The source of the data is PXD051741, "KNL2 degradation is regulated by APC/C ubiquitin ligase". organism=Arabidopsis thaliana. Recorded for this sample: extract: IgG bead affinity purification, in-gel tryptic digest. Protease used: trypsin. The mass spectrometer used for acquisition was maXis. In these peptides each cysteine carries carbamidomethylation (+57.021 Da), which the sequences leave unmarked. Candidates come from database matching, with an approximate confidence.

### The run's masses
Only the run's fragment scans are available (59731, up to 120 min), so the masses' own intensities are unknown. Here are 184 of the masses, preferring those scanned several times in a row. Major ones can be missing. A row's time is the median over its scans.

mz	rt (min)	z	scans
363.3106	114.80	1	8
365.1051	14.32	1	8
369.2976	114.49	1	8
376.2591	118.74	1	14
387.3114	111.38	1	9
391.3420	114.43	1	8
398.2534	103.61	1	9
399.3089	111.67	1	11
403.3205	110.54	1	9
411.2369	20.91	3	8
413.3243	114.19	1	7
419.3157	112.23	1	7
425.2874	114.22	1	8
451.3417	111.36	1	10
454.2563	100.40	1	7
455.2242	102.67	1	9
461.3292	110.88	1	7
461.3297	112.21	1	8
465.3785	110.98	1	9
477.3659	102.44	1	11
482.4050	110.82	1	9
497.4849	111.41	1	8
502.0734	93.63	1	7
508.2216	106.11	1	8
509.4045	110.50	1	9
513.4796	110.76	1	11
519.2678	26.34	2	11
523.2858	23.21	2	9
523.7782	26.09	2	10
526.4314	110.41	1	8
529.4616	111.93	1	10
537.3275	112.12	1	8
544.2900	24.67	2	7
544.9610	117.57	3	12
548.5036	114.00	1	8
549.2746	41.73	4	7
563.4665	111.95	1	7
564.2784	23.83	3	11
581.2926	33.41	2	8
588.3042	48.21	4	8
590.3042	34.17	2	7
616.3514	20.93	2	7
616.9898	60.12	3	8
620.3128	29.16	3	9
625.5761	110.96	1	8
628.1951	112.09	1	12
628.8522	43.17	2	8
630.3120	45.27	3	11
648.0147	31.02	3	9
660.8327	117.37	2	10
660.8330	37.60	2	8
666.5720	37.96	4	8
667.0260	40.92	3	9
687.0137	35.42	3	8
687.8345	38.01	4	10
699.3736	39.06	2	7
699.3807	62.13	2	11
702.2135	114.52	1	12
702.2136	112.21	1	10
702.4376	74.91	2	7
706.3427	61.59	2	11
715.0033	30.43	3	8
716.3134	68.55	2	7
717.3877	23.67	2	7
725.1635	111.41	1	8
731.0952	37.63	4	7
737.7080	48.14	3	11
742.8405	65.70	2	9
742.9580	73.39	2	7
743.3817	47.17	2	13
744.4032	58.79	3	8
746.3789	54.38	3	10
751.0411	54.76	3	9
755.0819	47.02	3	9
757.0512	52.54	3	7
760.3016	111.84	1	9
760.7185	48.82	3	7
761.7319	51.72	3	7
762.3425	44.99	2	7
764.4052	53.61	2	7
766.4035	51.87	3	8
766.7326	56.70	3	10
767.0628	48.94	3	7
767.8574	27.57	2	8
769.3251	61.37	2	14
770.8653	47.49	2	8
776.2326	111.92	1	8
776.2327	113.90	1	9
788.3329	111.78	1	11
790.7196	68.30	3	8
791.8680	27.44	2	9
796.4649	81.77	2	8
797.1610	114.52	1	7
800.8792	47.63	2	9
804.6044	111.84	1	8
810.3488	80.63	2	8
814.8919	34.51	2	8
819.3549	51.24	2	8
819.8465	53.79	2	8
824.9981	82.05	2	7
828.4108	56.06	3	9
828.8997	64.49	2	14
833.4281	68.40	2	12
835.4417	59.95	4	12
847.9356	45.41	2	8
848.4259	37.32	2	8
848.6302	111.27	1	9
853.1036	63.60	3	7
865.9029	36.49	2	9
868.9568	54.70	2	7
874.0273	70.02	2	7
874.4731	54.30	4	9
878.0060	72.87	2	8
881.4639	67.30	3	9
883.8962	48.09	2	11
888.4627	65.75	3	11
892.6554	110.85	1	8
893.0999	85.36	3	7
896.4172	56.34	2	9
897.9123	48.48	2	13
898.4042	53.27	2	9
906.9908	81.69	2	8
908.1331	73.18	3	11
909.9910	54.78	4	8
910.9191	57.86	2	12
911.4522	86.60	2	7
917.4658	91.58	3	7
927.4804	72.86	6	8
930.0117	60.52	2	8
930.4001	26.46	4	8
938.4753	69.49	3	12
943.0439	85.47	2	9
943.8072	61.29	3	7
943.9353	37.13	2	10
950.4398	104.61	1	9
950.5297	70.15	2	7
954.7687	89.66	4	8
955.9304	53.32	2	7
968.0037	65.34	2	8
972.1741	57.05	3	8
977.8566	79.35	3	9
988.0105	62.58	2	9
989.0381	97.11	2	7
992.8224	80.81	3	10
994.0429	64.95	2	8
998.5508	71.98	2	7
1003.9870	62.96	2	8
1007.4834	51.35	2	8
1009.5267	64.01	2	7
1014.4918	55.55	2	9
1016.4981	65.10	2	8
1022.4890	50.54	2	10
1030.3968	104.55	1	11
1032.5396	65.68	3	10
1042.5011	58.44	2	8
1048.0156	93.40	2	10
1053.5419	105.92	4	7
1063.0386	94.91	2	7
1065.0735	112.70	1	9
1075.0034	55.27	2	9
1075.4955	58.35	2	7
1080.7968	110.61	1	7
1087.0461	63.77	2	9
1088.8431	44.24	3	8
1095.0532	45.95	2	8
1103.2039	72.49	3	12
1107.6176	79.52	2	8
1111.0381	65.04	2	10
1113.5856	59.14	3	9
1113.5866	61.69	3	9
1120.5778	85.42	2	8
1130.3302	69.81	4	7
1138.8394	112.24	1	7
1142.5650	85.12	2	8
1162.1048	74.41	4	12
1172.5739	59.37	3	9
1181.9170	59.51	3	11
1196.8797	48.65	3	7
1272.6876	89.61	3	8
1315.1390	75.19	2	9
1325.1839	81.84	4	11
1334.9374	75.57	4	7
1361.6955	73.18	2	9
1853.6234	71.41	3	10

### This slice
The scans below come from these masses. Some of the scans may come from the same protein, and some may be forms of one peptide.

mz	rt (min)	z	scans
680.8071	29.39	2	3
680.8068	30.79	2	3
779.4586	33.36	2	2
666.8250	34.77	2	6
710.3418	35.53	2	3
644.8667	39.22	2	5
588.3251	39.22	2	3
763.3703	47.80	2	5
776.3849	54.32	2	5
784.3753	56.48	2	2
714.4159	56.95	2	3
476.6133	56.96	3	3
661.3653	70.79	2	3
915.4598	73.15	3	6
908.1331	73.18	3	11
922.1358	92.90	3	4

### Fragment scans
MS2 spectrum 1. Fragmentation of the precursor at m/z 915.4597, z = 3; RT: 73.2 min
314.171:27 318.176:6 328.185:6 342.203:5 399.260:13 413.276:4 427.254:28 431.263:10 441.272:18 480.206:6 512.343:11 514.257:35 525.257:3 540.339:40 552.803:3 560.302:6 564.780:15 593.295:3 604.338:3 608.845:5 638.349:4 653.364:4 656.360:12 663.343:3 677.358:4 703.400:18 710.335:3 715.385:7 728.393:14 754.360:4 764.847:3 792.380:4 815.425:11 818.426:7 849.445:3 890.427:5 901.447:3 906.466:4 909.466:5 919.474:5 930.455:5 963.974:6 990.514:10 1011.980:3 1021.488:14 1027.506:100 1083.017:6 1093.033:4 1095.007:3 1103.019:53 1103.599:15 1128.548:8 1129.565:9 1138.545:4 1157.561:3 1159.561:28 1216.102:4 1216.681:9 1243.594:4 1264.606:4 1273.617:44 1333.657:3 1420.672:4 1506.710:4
Annotated peaks: nothing assigned
Hits: unknown

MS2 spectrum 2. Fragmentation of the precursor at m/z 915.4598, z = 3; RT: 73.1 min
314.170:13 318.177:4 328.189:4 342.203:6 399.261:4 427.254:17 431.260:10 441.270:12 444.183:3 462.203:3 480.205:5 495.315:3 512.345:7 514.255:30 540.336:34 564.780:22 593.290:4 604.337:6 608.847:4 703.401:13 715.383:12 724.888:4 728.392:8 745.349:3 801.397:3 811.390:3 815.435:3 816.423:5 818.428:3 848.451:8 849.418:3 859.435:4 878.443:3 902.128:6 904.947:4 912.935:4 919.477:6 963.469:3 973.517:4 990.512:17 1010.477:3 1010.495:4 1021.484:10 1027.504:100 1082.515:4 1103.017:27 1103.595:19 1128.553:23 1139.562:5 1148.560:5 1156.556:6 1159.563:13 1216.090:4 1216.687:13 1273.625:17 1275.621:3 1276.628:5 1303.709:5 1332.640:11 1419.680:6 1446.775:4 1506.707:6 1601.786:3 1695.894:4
Annotated peaks: nothing assigned
Hits: none found

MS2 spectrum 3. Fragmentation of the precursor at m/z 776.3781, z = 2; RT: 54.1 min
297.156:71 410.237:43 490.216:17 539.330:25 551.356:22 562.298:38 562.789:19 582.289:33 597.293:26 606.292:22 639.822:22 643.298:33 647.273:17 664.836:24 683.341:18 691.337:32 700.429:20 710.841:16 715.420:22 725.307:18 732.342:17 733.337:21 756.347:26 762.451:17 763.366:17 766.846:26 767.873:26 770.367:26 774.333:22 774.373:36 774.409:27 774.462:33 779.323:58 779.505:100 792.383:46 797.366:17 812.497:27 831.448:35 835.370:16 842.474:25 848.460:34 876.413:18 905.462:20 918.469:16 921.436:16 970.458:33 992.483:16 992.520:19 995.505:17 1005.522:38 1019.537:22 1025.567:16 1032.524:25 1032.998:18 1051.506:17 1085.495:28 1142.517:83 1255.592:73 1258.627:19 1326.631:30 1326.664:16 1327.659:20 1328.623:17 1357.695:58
Annotated peaks: 297.156 -> b3, 410.237 -> b4, 582.289 -> b6, 683.341 -> b7, 767.873 -> p-NH3^2, 770.367 -> b8, 970.458 -> y8, 1085.495 -> y9, 1142.517 -> y10, 1255.592 -> y11, 1326.631 -> y12
Hits:
#1 (+26.02)-AQALGDTSSLEFMR: 90%
Protein: Heat shock protein 90-5, chloroplastic (HSP90-5, Q9SIF2)

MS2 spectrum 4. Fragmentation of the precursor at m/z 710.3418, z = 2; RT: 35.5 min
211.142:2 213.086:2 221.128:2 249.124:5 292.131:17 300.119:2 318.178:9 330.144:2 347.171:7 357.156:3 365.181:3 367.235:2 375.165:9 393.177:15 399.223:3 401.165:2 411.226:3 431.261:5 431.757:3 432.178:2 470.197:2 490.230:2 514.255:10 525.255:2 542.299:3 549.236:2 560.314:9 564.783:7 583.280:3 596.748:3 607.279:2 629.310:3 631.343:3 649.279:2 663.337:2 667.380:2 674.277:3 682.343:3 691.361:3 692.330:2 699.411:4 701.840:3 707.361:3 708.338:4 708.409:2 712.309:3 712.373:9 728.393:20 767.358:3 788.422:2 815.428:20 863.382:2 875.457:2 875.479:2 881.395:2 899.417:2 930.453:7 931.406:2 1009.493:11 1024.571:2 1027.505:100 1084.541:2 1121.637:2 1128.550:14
Annotated peaks: 213.086 -> internal-PD, 221.128 -> internal-FT-CO, 249.124 -> internal-FT, 292.131 -> b3, 300.119 -> internal-PDS, 318.178 -> y3, 365.181 -> a4, 375.165 -> b4-H2O, 393.177 -> b4, 401.165 -> internal-TPDS, 411.226 -> internal-PAEL, 431.261 -> y4, 490.230 -> b5, 514.255 -> y10^2, 542.299 -> y5-H2O, 560.314 -> y5, 564.783 -> y11^2, 629.310 -> y12-H2O^2, 631.343 -> y6, 674.277 -> b7-H2O, 701.840 -> p-NH3^2, 728.393 -> y7, 815.428 -> y8, 930.453 -> y9, 1009.493 -> y10-H2O, 1027.505 -> y10, 1128.550 -> y11
Hits:
#1 SGFTPDSPAELGNK: 99%
Protein: Heat shock protein 90-5, chloroplastic (HSP90-5, Q9SIF2)

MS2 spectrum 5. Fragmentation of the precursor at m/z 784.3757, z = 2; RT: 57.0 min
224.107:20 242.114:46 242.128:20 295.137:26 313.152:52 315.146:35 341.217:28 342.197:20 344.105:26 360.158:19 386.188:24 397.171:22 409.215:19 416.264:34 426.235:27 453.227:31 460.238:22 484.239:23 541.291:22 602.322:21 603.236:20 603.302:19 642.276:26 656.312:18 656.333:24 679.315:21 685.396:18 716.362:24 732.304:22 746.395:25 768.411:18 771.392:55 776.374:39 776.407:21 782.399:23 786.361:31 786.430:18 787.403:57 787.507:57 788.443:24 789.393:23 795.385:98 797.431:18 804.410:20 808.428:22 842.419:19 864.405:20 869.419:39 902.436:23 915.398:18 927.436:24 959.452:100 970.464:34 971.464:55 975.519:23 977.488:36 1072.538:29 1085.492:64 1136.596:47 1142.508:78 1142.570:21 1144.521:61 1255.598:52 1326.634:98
Relative to scan 3, the neutral mass is about 16.00 Da heavier. Recurring here: scan 3's y8, y9, y10, y11 and y12. Moved by the same mass: that scan's b3 to 313.152, b4 to 426.235, b8 to 786.361.
Annotated peaks: 242.114 -> b2, 295.137 -> b3-H2O, 313.152 -> b3, 426.235 -> b4, 453.227 -> y3, 786.361 -> b8, 869.419 -> y7, 970.464 -> y8, 1085.492 -> y9, 1142.508 -> y10, 1255.598 -> y11, 1326.634 -> y12
Hits:
#1 (+42.01)-AQALGDTSSLEFMR: 85%
#2 anything else: 15%
Protein: Heat shock protein 90-5, chloroplastic (HSP90-5, Q9SIF2)

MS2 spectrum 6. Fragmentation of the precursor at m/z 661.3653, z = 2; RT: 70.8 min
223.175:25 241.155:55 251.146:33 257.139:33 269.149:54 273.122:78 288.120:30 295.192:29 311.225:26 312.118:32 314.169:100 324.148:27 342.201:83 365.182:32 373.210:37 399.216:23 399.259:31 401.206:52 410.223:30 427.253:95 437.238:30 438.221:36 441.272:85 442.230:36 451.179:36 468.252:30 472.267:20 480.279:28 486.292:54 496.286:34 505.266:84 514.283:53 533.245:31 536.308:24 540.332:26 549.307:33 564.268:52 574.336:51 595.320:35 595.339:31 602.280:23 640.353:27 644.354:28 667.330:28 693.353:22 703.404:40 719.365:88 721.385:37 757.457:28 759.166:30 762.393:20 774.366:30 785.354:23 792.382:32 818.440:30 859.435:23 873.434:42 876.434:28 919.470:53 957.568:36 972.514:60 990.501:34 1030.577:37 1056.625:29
Annotated peaks: 314.169 -> b3, 399.259 -> a4, 427.253 -> b4, 486.292 -> y5-H2O, 540.332 -> b5, 703.404 -> b6, 818.440 -> b7, 919.470 -> b8, 972.514 -> b9-H2O, 990.501 -> b9
Hits:
#1 VVDLLYDTAIIS: 99%
Protein: Heat shock protein 90-5, chloroplastic (HSP90-5, Q9SIF2)

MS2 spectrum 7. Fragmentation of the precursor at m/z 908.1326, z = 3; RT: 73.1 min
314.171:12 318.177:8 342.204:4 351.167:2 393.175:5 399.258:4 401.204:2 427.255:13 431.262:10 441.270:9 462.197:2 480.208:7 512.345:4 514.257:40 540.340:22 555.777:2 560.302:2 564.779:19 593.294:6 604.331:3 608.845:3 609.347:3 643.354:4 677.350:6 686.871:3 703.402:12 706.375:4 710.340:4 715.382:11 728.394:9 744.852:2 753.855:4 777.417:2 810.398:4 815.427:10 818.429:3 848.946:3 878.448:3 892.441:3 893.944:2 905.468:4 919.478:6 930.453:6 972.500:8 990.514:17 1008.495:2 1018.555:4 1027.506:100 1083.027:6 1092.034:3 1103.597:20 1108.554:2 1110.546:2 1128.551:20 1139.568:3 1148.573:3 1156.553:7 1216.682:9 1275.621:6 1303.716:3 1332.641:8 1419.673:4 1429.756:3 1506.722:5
Compared with scan 4, the neutral mass is about 1302.71 Da heavier. Shared peaks include scan 4's y5, y7, y8, y9, y10, y10^2, y11 and y11^2.
Annotated peaks: 314.171 -> b3, 318.177 -> y3, 342.204 -> internal-DLL, 393.175 -> internal-SGFT, 399.258 -> a4, 401.204 -> internal-DTAI, 427.255 -> b4, 431.262 -> y4, 441.270 -> internal-VDLL, 512.345 -> a5, 514.257 -> y10^2, 540.340 -> b5, 555.777 -> y11-H2O^2, 560.302 -> y5, 564.779 -> y11^2, 703.402 -> b6, 710.340 -> y14^2, 728.394 -> y7, 744.852 -> y15-H2O^2, 753.855 -> y15^2, 810.398 -> y16^2, 815.427 -> y8, 818.429 -> b7, 893.944 -> y18-NH3^2, 919.478 -> b8, 930.453 -> y9, 972.500 -> b9-H2O, 990.514 -> b9, 1027.506 -> y10, 1083.027 -> y21-H2O^2, 1092.034 -> y21^2, 1103.597 -> b10, 1110.546 -> y11-H2O, 1128.551 -> y11, 1139.568 -> y22-H2O^2, 1148.573 -> y22^2, 1216.682 -> b11, 1275.621 -> y12, 1303.716 -> b12, 1332.641 -> y13, 1419.673 -> y14, 1429.756 -> b14-H2O
Hits:
#1 VVDLLYDTAIISSGFTPDSPAELGNK: 99%
Protein: Heat shock protein 90-5, chloroplastic (HSP90-5, Q9SIF2)

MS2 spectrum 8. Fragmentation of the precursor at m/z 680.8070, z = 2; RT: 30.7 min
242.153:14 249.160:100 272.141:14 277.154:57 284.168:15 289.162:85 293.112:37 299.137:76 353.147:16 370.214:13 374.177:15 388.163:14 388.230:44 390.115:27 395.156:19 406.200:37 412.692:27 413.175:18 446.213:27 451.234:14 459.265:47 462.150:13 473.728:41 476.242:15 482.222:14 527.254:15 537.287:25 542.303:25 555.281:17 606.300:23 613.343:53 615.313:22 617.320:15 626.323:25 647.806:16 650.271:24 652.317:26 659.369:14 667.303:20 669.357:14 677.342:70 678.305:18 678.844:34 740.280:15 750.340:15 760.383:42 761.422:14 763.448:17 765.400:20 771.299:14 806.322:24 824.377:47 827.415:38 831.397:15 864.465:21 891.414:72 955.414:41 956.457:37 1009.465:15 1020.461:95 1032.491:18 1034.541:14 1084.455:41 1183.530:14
Annotated peaks: 249.160 -> a2, 277.154 -> b2, 289.162 -> y3, 388.230 -> y4, 406.200 -> b3, 412.692 -> y8^2, 459.265 -> y5, 542.303 -> y6-CH4SO, 606.300 -> y6, 613.343 -> y7-CH4SO, 677.342 -> y7, 824.377 -> y8, 891.414 -> y9-CH4SO, 955.414 -> y9, 1020.461 -> y10-CH4SO, 1084.455 -> y10, 1183.530 -> y11-CH4SO
Hits:
#1 IYEMM(+15.99)AM(+15.99)AVGGR: 99%
Protein: Heat shock protein 90-5, chloroplastic (HSP90-5, Q9SIF2)

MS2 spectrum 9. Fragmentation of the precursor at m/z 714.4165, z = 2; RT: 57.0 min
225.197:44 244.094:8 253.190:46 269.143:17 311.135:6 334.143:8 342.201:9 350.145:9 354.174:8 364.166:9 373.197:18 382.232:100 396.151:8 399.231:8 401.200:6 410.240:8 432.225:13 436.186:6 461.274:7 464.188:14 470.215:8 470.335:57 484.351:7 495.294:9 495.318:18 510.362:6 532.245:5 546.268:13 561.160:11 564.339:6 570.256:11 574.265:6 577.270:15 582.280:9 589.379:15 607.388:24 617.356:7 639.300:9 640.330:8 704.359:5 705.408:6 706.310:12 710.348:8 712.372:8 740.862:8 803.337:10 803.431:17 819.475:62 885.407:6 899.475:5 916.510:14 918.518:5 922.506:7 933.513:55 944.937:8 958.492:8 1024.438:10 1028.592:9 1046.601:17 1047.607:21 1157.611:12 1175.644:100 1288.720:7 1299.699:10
Annotated peaks: 225.197 -> a2, 253.190 -> b2, 350.145 -> internal-PDH, 382.232 -> b3, 410.240 -> y7^2, 464.188 -> internal-NPDH, 470.335 -> y4, 495.318 -> b4, 607.388 -> y5, 705.408 -> p-H2O^2, 803.431 -> b7-H2O, 819.475 -> y7, 933.513 -> y8, 958.492 -> b8, 1028.592 -> y9-H2O, 1046.601 -> y9, 1047.607 -> y9 iso1, 1157.611 -> y10-H2O, 1175.644 -> y10, 1288.720 -> y11
Hits:
#1 (+26.02)-ILEINPDHPIIK: 90%
Protein: Heat shock protein 90-5, chloroplastic (HSP90-5, Q9SIF2)

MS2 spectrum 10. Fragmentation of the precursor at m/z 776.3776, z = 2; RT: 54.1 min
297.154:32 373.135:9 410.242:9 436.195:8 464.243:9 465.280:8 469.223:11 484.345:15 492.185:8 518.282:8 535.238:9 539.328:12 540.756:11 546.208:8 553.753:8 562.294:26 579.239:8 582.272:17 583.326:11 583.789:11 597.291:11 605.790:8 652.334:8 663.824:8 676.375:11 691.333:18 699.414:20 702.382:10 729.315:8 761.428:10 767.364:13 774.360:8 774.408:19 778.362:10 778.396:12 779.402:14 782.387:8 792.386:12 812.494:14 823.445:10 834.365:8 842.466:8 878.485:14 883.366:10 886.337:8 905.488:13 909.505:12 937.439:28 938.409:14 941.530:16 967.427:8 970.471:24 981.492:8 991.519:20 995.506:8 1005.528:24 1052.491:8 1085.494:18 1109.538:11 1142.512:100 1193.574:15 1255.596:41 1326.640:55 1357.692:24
Annotated peaks: 297.154 -> b3, 410.242 -> b4, 436.195 -> y3-NH3, 582.272 -> y4, 663.824 -> y12^2, 767.364 -> p-H2O^2, 782.387 -> y6, 970.471 -> b10, 1085.494 -> y9, 1142.512 -> y10, 1255.596 -> y11, 1326.640 -> y12
Hits:
#1 (+26.02)-AQALGDTSSLEFMR: 40%
#2 anything else: 60%
Protein: Heat shock protein 90-5, chloroplastic (HSP90-5, Q9SIF2), if the peptide is right

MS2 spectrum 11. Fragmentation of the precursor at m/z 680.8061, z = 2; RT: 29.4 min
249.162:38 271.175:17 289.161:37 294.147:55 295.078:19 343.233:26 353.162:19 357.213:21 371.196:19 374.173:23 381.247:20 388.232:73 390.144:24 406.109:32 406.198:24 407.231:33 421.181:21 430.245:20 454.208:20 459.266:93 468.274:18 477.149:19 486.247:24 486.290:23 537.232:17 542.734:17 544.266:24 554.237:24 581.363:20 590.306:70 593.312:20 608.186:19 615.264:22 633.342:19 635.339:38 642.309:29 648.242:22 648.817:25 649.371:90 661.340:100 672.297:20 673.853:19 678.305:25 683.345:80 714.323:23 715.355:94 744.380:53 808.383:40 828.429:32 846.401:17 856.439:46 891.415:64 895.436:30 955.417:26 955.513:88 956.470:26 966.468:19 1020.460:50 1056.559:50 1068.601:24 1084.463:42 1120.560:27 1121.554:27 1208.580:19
The same precursor as scan 8. A modification may sit on another residue here, which would move the fragments between the two sites. Recurring here: that scan's b3, y3, y4, y5, y9 and y10.
Annotated peaks: 249.162 -> a2, 289.161 -> y3, 388.232 -> y4, 406.198 -> b3, 459.266 -> y5, 542.734 -> y10^2, 590.306 -> y6, 615.264 -> y11-H2O^2, 661.340 -> y7, 672.297 -> p-NH3^2, 744.380 -> y8-CH4SO, 808.383 -> y8, 891.415 -> y9-CH4SO, 955.417 -> y9, 1020.460 -> y10-CH4SO, 1084.463 -> y10
Hits:
#1 IYEM(+15.99)M(+15.99)AMAVGGR: 99%
Protein: Heat shock protein 90-5, chloroplastic (HSP90-5, Q9SIF2)
Looks chimeric with: KIDEQIEVIM(+15.99)K, charge 2, m/z 681.37; its peaks: 294.147 -> y2, 357.213 -> b3, 407.231 -> y3, 856.439 -> b7, 955.513 -> b8, 1068.601 -> b9, 1120.560 -> y9

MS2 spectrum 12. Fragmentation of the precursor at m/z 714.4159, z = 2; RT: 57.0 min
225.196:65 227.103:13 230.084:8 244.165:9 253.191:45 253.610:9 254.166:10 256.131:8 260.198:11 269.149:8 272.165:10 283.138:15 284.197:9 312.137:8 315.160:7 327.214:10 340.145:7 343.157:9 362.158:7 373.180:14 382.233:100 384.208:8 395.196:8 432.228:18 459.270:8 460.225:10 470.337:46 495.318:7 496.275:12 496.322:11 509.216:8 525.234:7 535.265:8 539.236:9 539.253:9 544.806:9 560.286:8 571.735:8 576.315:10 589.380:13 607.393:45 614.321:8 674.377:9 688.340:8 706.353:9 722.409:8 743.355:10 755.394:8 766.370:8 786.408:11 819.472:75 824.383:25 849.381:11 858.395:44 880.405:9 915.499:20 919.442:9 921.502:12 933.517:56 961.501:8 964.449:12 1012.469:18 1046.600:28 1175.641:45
The same precursor as scan 9 and at about the same time. The peaks in common include scan 9's b3, b4, y4, y5, y7, y8, y9 and y10.
Annotated peaks: 225.196 -> a2, 253.191 -> b2, 260.198 -> y2, 382.233 -> b3, 470.337 -> y4, 495.318 -> b4, 560.286 -> internal-PDHPI, 607.393 -> y5, 819.472 -> y7, 915.499 -> y8-H2O, 933.517 -> y8, 1046.600 -> y9, 1175.641 -> y10
Hits:
#1 (+26.02)-ILEINPDHPIIK: 90%
Protein: Heat shock protein 90-5, chloroplastic (HSP90-5, Q9SIF2)

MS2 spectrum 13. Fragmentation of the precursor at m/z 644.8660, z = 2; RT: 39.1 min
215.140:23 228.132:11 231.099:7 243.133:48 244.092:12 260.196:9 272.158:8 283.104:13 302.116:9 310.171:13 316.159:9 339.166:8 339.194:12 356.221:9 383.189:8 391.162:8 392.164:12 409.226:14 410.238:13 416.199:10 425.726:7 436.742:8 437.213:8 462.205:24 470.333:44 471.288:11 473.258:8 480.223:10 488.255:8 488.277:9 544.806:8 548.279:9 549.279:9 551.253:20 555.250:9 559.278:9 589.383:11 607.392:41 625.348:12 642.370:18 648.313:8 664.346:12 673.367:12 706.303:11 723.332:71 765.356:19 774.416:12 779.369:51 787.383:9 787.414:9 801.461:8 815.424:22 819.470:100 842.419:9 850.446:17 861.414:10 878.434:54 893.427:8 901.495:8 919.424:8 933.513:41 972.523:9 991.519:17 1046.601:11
Against scan 12, this peptide measures about 139.10 Da lighter. The peaks in common include scan 12's y2, y4, y5, y7, y8 and y9. Shifted by that mass: scan 12's b3 to 243.133 (b2 here), b4 to 356.221 (b3 here).
Annotated peaks: 215.140 -> a2, 243.133 -> b2, 260.196 -> y2, 356.221 -> b3, 410.238 -> y7^2, 470.333 -> y4, 607.392 -> y5, 673.367 -> internal-PDHPII, 801.461 -> y7-H2O, 819.470 -> y7, 933.513 -> y8, 1046.601 -> y9
Hits:
#1 LEINPDHPIIK: 99%
Protein: Heat shock protein 90-5, chloroplastic (HSP90-5, Q9SIF2)

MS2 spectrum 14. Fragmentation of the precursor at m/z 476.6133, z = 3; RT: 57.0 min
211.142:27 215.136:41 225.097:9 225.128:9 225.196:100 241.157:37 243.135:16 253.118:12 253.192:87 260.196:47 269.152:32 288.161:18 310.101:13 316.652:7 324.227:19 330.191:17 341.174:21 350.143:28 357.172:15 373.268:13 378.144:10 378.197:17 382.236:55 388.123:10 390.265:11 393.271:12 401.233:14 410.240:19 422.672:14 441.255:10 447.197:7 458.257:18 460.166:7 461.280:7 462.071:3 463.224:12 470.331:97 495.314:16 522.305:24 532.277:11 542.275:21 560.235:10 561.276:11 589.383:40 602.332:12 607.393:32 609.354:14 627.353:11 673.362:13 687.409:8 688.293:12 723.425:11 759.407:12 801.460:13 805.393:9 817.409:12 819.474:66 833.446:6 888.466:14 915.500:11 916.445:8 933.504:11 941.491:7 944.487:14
The same neutral mass as scan 9, in a different charge state and at about the same time. The peaks in common include that scan's b2, b3, b4, y4, y5, y7, y7^2 and y8.
Annotated peaks: 225.196 -> a2, 243.135 -> internal-LE, 253.192 -> b2, 260.196 -> y2, 324.227 -> internal-PII, 350.143 -> internal-PDH, 382.236 -> b3, 401.233 -> y7-H2O^2, 410.240 -> y7^2, 447.197 -> internal-PDHP, 458.257 -> y8-H2O^2, 470.331 -> y4, 495.314 -> b4, 607.393 -> y5, 609.354 -> b5, 673.362 -> internal-PDHPII, 801.460 -> y7-H2O, 819.474 -> y7, 915.500 -> y8-H2O, 933.504 -> y8, 941.491 -> b8-NH3
Hits:
#1 (+26.02)-ILEINPDHPIIK: 85%
#2 anything else: 15%
Protein: Heat shock protein 90-5, chloroplastic (HSP90-5, Q9SIF2)

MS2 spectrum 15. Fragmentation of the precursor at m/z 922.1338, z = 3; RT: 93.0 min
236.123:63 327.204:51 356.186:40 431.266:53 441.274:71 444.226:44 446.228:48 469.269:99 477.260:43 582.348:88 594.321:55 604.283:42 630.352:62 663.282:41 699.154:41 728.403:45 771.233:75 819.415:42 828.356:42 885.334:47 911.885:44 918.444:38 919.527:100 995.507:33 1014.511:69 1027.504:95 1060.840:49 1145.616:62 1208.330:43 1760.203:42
Annotated peaks: 356.186 -> b3, 431.266 -> y4, 441.274 -> a4, 469.269 -> b4, 582.348 -> b5, 728.403 -> y7, 1014.511 -> b9-H2O, 1027.504 -> y10, 1145.616 -> b10
Hits:
#1 (+42.01)-VVDLLYDTAIISSGFTPDSPAELGNK: 40%
#2 anything else: 60%
Protein: Heat shock protein 90-5, chloroplastic (HSP90-5, Q9SIF2), if the peptide is right

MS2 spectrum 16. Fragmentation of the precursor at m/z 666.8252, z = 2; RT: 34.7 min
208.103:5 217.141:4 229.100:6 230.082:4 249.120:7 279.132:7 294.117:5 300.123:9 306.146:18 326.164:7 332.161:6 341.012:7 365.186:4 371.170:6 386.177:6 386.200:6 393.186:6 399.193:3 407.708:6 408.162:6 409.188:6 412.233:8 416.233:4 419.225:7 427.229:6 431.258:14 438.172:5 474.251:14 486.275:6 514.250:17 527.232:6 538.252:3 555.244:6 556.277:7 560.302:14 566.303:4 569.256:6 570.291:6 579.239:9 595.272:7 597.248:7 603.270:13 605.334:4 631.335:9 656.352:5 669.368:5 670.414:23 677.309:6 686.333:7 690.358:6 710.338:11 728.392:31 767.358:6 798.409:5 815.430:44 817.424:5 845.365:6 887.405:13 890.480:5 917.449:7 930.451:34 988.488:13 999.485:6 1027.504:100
Compared with scan 4, the neutral mass is about 87.03 Da lighter. The peaks in common include scan 4's y4, y5, y6, y7, y8, y9, y10 and y10^2. Moved by the same mass: scan 4's b4 to 306.146 (b3 here).
Annotated peaks: 306.146 -> b3, 431.258 -> y4, 514.250 -> y10^2, 556.277 -> y11-NH3^2, 560.302 -> y5, 597.248 -> internal-PDSPAE, 631.335 -> y6, 728.392 -> y7, 798.409 -> y8-NH3, 815.430 -> y8, 930.451 -> y9, 1027.504 -> y10
Hits:
#1 GFTPDSPAELGNK: 99%
Protein: Heat shock protein 90-5, chloroplastic (HSP90-5, Q9SIF2)

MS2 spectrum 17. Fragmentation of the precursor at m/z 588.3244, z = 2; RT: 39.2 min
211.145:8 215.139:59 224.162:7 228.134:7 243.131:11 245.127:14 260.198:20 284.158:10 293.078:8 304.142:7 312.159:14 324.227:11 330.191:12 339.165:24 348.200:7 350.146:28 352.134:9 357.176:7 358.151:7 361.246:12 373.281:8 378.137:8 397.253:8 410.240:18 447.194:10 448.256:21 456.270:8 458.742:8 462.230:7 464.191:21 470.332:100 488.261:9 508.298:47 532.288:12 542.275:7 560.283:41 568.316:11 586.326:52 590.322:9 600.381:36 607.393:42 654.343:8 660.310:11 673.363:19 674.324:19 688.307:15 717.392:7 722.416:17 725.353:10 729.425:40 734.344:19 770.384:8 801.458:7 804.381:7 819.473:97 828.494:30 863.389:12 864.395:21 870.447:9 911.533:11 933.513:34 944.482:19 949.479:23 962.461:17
Relative to scan 13, the neutral mass is about 113.08 Da lighter. Shared peaks include that scan's y2, y4, y5, y7, y7^2 and y8. Moved by the same mass: scan 13's b3 to 243.131 (b2 here).
Annotated peaks: 215.139 -> a2, 243.131 -> b2, 260.198 -> y2, 324.227 -> internal-PII, 339.165 -> b3-H2O, 348.200 -> internal-HPI, 350.146 -> internal-PDH, 357.176 -> b3, 373.281 -> y3, 410.240 -> y7^2, 458.742 -> y8-NH3^2, 464.191 -> internal-NPDH, 470.332 -> y4, 560.283 -> internal-PDHPI, 607.393 -> y5, 673.363 -> internal-PDHPII, 688.307 -> b6-H2O, 722.416 -> y6, 801.458 -> y7-H2O, 819.473 -> y7, 933.513 -> y8
Hits:
#1 EINPDHPIIK: 99%
Protein: Heat shock protein 90-5, chloroplastic (HSP90-5, Q9SIF2)

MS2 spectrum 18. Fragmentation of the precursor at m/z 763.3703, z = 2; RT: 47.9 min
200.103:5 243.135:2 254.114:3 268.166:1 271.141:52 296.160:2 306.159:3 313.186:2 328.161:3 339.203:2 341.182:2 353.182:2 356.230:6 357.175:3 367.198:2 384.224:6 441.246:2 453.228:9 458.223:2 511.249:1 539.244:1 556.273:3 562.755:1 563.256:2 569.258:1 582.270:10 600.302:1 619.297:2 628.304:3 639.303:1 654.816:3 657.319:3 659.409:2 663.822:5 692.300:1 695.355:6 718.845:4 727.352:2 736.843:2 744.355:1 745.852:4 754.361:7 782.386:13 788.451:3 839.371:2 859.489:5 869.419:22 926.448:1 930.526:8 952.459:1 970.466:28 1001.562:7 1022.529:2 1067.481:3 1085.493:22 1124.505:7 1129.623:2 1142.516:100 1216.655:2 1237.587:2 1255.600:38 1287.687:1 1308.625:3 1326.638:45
Compared with scan 3, the neutral mass is about 26.02 Da lighter. Shared peaks include that scan's y8, y9, y10, y11 and y12. Moved by the same mass: scan 3's b3 to 271.141, b4 to 384.224, b6 to 556.273, b7 to 657.319, b8 to 744.355.
Annotated peaks: 200.103 -> b2, 243.135 -> internal-LE, 254.114 -> b3-NH3, 271.141 -> b3, 306.159 -> y2, 313.186 -> internal-QAL, 356.230 -> a4, 357.175 -> internal-ALGD, 367.198 -> b4-NH3, 384.224 -> b4, 441.246 -> b5, 453.228 -> y3, 539.244 -> b6-NH3, 556.273 -> b6, 562.755 -> y10-H2O^2, 563.256 -> y10-H2O^2 iso1, 582.270 -> y4, 619.297 -> y11-H2O^2, 628.304 -> y11^2, 639.303 -> b7-H2O, 654.816 -> y12-H2O^2, 657.319 -> b7, 663.822 -> y12^2, 695.355 -> y5, 718.845 -> y13-H2O^2, 744.355 -> b8, 754.361 -> p-H2O^2, 782.386 -> y6, 869.419 -> y7, 952.459 -> y8-H2O, 970.466 -> y8, 1067.481 -> y9-H2O, 1085.493 -> y9, 1124.505 -> y10-H2O, 1142.516 -> y10, 1237.587 -> y11-H2O, 1255.600 -> y11, 1308.625 -> y12-H2O, 1326.638 -> y12
Hits:
#1 AQALGDTSSLEFMR: 99%
Protein: Heat shock protein 90-5, chloroplastic (HSP90-5, Q9SIF2)

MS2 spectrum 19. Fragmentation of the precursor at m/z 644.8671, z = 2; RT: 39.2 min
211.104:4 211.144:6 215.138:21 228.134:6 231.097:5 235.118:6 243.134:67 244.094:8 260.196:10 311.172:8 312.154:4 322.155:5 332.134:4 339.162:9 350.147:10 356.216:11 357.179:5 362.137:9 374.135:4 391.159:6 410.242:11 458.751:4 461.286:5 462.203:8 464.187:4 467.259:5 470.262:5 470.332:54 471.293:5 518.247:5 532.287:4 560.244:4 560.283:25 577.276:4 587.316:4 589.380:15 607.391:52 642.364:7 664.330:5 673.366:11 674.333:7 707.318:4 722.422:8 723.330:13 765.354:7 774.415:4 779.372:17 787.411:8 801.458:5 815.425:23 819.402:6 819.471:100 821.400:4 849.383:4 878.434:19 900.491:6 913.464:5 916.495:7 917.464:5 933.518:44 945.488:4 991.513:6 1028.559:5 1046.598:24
Same precursor as scan 13 and at about the same time. The peaks in common include scan 13's b3, y2, y4, y5, y7, y7^2, y8 and y9.
Annotated peaks: 211.144 -> internal-PI, 215.138 -> a2, 228.134 -> internal-IN, 235.118 -> internal-HP, 243.134 -> b2, 260.196 -> y2, 350.147 -> internal-PDH, 356.216 -> b3, 410.242 -> y7^2, 458.751 -> y8-NH3^2, 461.286 -> internal-HPII, 464.187 -> internal-NPDH, 467.259 -> y8^2, 470.262 -> b4, 470.332 -> y4, 560.283 -> internal-PDHPI, 607.391 -> y5, 664.330 -> b6-H2O, 673.366 -> internal-PDHPII, 722.422 -> y6, 801.458 -> y7-H2O, 819.402 -> b7, 819.471 -> y7, 916.495 -> y8-NH3, 933.518 -> y8, 1046.598 -> y9
Hits:
#1 LEINPDHPIIK: 99%
Protein: Heat shock protein 90-5, chloroplastic (HSP90-5, Q9SIF2)

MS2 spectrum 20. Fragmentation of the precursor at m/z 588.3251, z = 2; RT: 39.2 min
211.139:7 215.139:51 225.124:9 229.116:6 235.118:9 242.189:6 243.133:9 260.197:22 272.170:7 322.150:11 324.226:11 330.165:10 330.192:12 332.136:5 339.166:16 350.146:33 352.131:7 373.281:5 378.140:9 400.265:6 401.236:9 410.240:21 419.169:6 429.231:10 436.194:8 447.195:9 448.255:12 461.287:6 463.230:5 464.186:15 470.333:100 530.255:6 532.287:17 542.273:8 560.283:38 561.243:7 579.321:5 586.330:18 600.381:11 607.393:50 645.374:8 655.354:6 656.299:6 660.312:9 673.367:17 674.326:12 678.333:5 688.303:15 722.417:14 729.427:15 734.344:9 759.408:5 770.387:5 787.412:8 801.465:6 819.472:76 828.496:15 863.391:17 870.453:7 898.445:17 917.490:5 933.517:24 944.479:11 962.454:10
Same precursor as scan 17 and at about the same time. Recurring here: scan 17's y2, y3, y4, y5, y6, y7, y7^2 and y8.
Annotated peaks: 215.139 -> a2, 225.124 -> b2-H2O, 235.118 -> internal-HP, 243.133 -> b2, 260.197 -> y2, 324.226 -> internal-PII, 339.166 -> b3-H2O, 350.146 -> internal-PDH, 373.281 -> y3, 401.236 -> y7-H2O^2, 410.240 -> y7^2, 447.195 -> internal-PDHP, 461.287 -> internal-HPII, 463.230 -> internal-DHPI, 464.186 -> internal-NPDH, 470.333 -> y4, 560.283 -> internal-PDHPI, 579.321 -> p-H2O^2, 607.393 -> y5, 673.367 -> internal-PDHPII, 688.303 -> b6-H2O, 722.417 -> y6, 801.465 -> y7-H2O, 819.472 -> y7, 898.445 -> b8-H2O, 933.517 -> y8
Hits:
#1 EINPDHPIIK: 99%
Protein: Heat shock protein 90-5, chloroplastic (HSP90-5, Q9SIF2)

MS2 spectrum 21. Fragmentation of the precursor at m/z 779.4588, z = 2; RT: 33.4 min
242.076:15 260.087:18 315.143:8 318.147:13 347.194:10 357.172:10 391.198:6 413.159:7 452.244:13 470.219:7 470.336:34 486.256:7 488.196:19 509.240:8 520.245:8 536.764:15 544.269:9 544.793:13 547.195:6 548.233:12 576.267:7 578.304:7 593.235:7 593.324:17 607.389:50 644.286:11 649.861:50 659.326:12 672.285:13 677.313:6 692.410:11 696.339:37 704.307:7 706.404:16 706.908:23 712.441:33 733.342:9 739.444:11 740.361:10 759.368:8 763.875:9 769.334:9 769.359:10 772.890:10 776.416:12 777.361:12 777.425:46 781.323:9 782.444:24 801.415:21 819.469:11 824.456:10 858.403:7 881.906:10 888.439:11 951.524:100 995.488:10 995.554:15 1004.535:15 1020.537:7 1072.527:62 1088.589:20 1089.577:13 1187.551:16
Against scan 19, this peptide measures about 269.18 Da heavier. Recurring here: scan 19's y4, y5 and y7. Shifted by that mass: scan 19's b4 to 739.444 (b6 here), b7 to 1088.589 (b9 here).
Annotated peaks: 470.336 -> y4, 544.793 -> b9^2, 593.324 -> b10^2, 607.389 -> y5, 649.861 -> b11^2, 692.410 -> y12-H2O^2, 706.404 -> b12^2, 706.908 -> b12^2 iso1, 739.444 -> b6, 819.469 -> y7, 951.524 -> b8, 1088.589 -> b9
Hits:
#1 RILEINPDHPIIK: 99%
Protein: Heat shock protein 90-5, chloroplastic (HSP90-5, Q9SIF2)
Looks chimeric with: DGSLDPSSGSIGNEPK, charge 2, m/z 780.36; its peaks: 260.087 -> b3, 488.196 -> b5, 544.269 -> y5, 672.285 -> b7, 888.439 -> y9, 1072.527 -> y11, 1187.551 -> y12

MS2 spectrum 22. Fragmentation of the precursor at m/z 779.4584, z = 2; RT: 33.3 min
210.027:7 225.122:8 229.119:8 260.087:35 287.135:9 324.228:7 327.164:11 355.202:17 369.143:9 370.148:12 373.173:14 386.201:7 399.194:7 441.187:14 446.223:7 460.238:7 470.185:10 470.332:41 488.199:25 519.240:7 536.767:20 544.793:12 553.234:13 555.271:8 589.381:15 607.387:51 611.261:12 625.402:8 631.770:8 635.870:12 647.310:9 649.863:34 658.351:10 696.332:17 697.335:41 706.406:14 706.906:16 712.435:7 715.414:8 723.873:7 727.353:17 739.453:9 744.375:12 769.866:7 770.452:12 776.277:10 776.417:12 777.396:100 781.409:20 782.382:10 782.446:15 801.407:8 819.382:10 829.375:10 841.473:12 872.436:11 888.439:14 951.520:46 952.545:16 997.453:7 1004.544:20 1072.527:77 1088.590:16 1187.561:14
The same precursor as scan 21 and at about the same time. Recurring here: that scan's b6, b8, b9, b9^2, b11^2, b12^2, y4 and y5.
Annotated peaks: 324.228 -> internal-PII, 470.332 -> y4, 544.793 -> b9^2, 607.387 -> y5, 625.402 -> b5, 635.870 -> y11-H2O^2, 649.863 -> b11^2, 706.406 -> b12^2, 706.906 -> b12^2 iso1, 739.453 -> b6, 770.452 -> p-H2O^2, 951.520 -> b8, 1088.590 -> b9
Hits:
#1 RILEINPDHPIIK: 99%
Protein: Heat shock protein 90-5, chloroplastic (HSP90-5, Q9SIF2)
Looks chimeric with: DGSLDPSSGSIGNEPK, charge 2, m/z 780.36; its peaks: 260.087 -> b3, 373.173 -> b4, 488.199 -> b5, 801.407 -> y8, 888.439 -> y9, 1072.527 -> y11

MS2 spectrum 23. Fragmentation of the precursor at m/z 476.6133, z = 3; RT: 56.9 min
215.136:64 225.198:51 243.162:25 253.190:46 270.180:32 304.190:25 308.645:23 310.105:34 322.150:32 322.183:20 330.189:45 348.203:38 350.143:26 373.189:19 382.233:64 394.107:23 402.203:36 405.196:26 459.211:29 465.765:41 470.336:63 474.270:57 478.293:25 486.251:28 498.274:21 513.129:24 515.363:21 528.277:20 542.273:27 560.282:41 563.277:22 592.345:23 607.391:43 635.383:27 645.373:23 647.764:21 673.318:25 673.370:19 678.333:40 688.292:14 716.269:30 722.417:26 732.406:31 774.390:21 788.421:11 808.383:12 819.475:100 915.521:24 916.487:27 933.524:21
The same precursor as scan 14 and at about the same time. Recurring here: scan 14's b2, b3, y4, y5, y7 and y8.
Annotated peaks: 225.198 -> a2, 253.190 -> b2, 348.203 -> internal-HPI, 350.143 -> internal-PDH, 382.233 -> b3, 470.336 -> y4, 528.277 -> b9^2, 560.282 -> internal-PDHPI, 607.391 -> y5, 673.370 -> internal-PDHPII, 722.417 -> y6, 819.475 -> y7, 916.487 -> y8-NH3, 933.524 -> y8
Hits:
#1 (+26.02)-ILEINPDHPIIK: 80%
#2 anything else: 20%
Protein: Heat shock protein 90-5, chloroplastic (HSP90-5, Q9SIF2), if the peptide is right

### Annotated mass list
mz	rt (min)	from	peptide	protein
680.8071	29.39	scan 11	IYEM(+15.99)M(+15.99)AMAVGGR	HSP90-5
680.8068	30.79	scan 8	IYEMM(+15.99)AM(+15.99)AVGGR	HSP90-5
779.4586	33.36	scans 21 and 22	RILEINPDHPIIK	HSP90-5
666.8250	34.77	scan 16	GFTPDSPAELGNK	HSP90-5
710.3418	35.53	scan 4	SGFTPDSPAELGNK	HSP90-5
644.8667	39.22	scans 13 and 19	LEINPDHPIIK	HSP90-5
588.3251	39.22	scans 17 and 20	EINPDHPIIK	HSP90-5
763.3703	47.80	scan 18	AQALGDTSSLEFMR	HSP90-5
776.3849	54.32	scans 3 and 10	(+26.02)-AQALGDTSSLEFMR	HSP90-5
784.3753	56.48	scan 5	(+42.01)-AQALGDTSSLEFMR	HSP90-5
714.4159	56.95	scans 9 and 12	(+26.02)-ILEINPDHPIIK	HSP90-5
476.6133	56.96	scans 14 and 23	(+26.02)-ILEINPDHPIIK	HSP90-5
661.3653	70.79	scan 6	VVDLLYDTAIIS	HSP90-5
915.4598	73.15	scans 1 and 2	unknown	-
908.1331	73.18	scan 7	VVDLLYDTAIISSGFTPDSPAELGNK	HSP90-5
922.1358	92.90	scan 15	(+42.01)-VVDLLYDTAIISSGFTPDSPAELGNK (only a guess)	HSP90-5, if the peptide is right

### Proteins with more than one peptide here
- Scans 3, 4, 5, 6, 7, 8, 9, 11, 12, 13, 14, 16, 17, 18, 19, 20, 21 and 22: 10 peptides of Heat shock protein 90-5, chloroplastic (HSP90-5, Q9SIF2). These scans cover residues 657-670, 673-685 and 703-740 of its 780 residues. Scans 10, 15 and 23 may belong here too.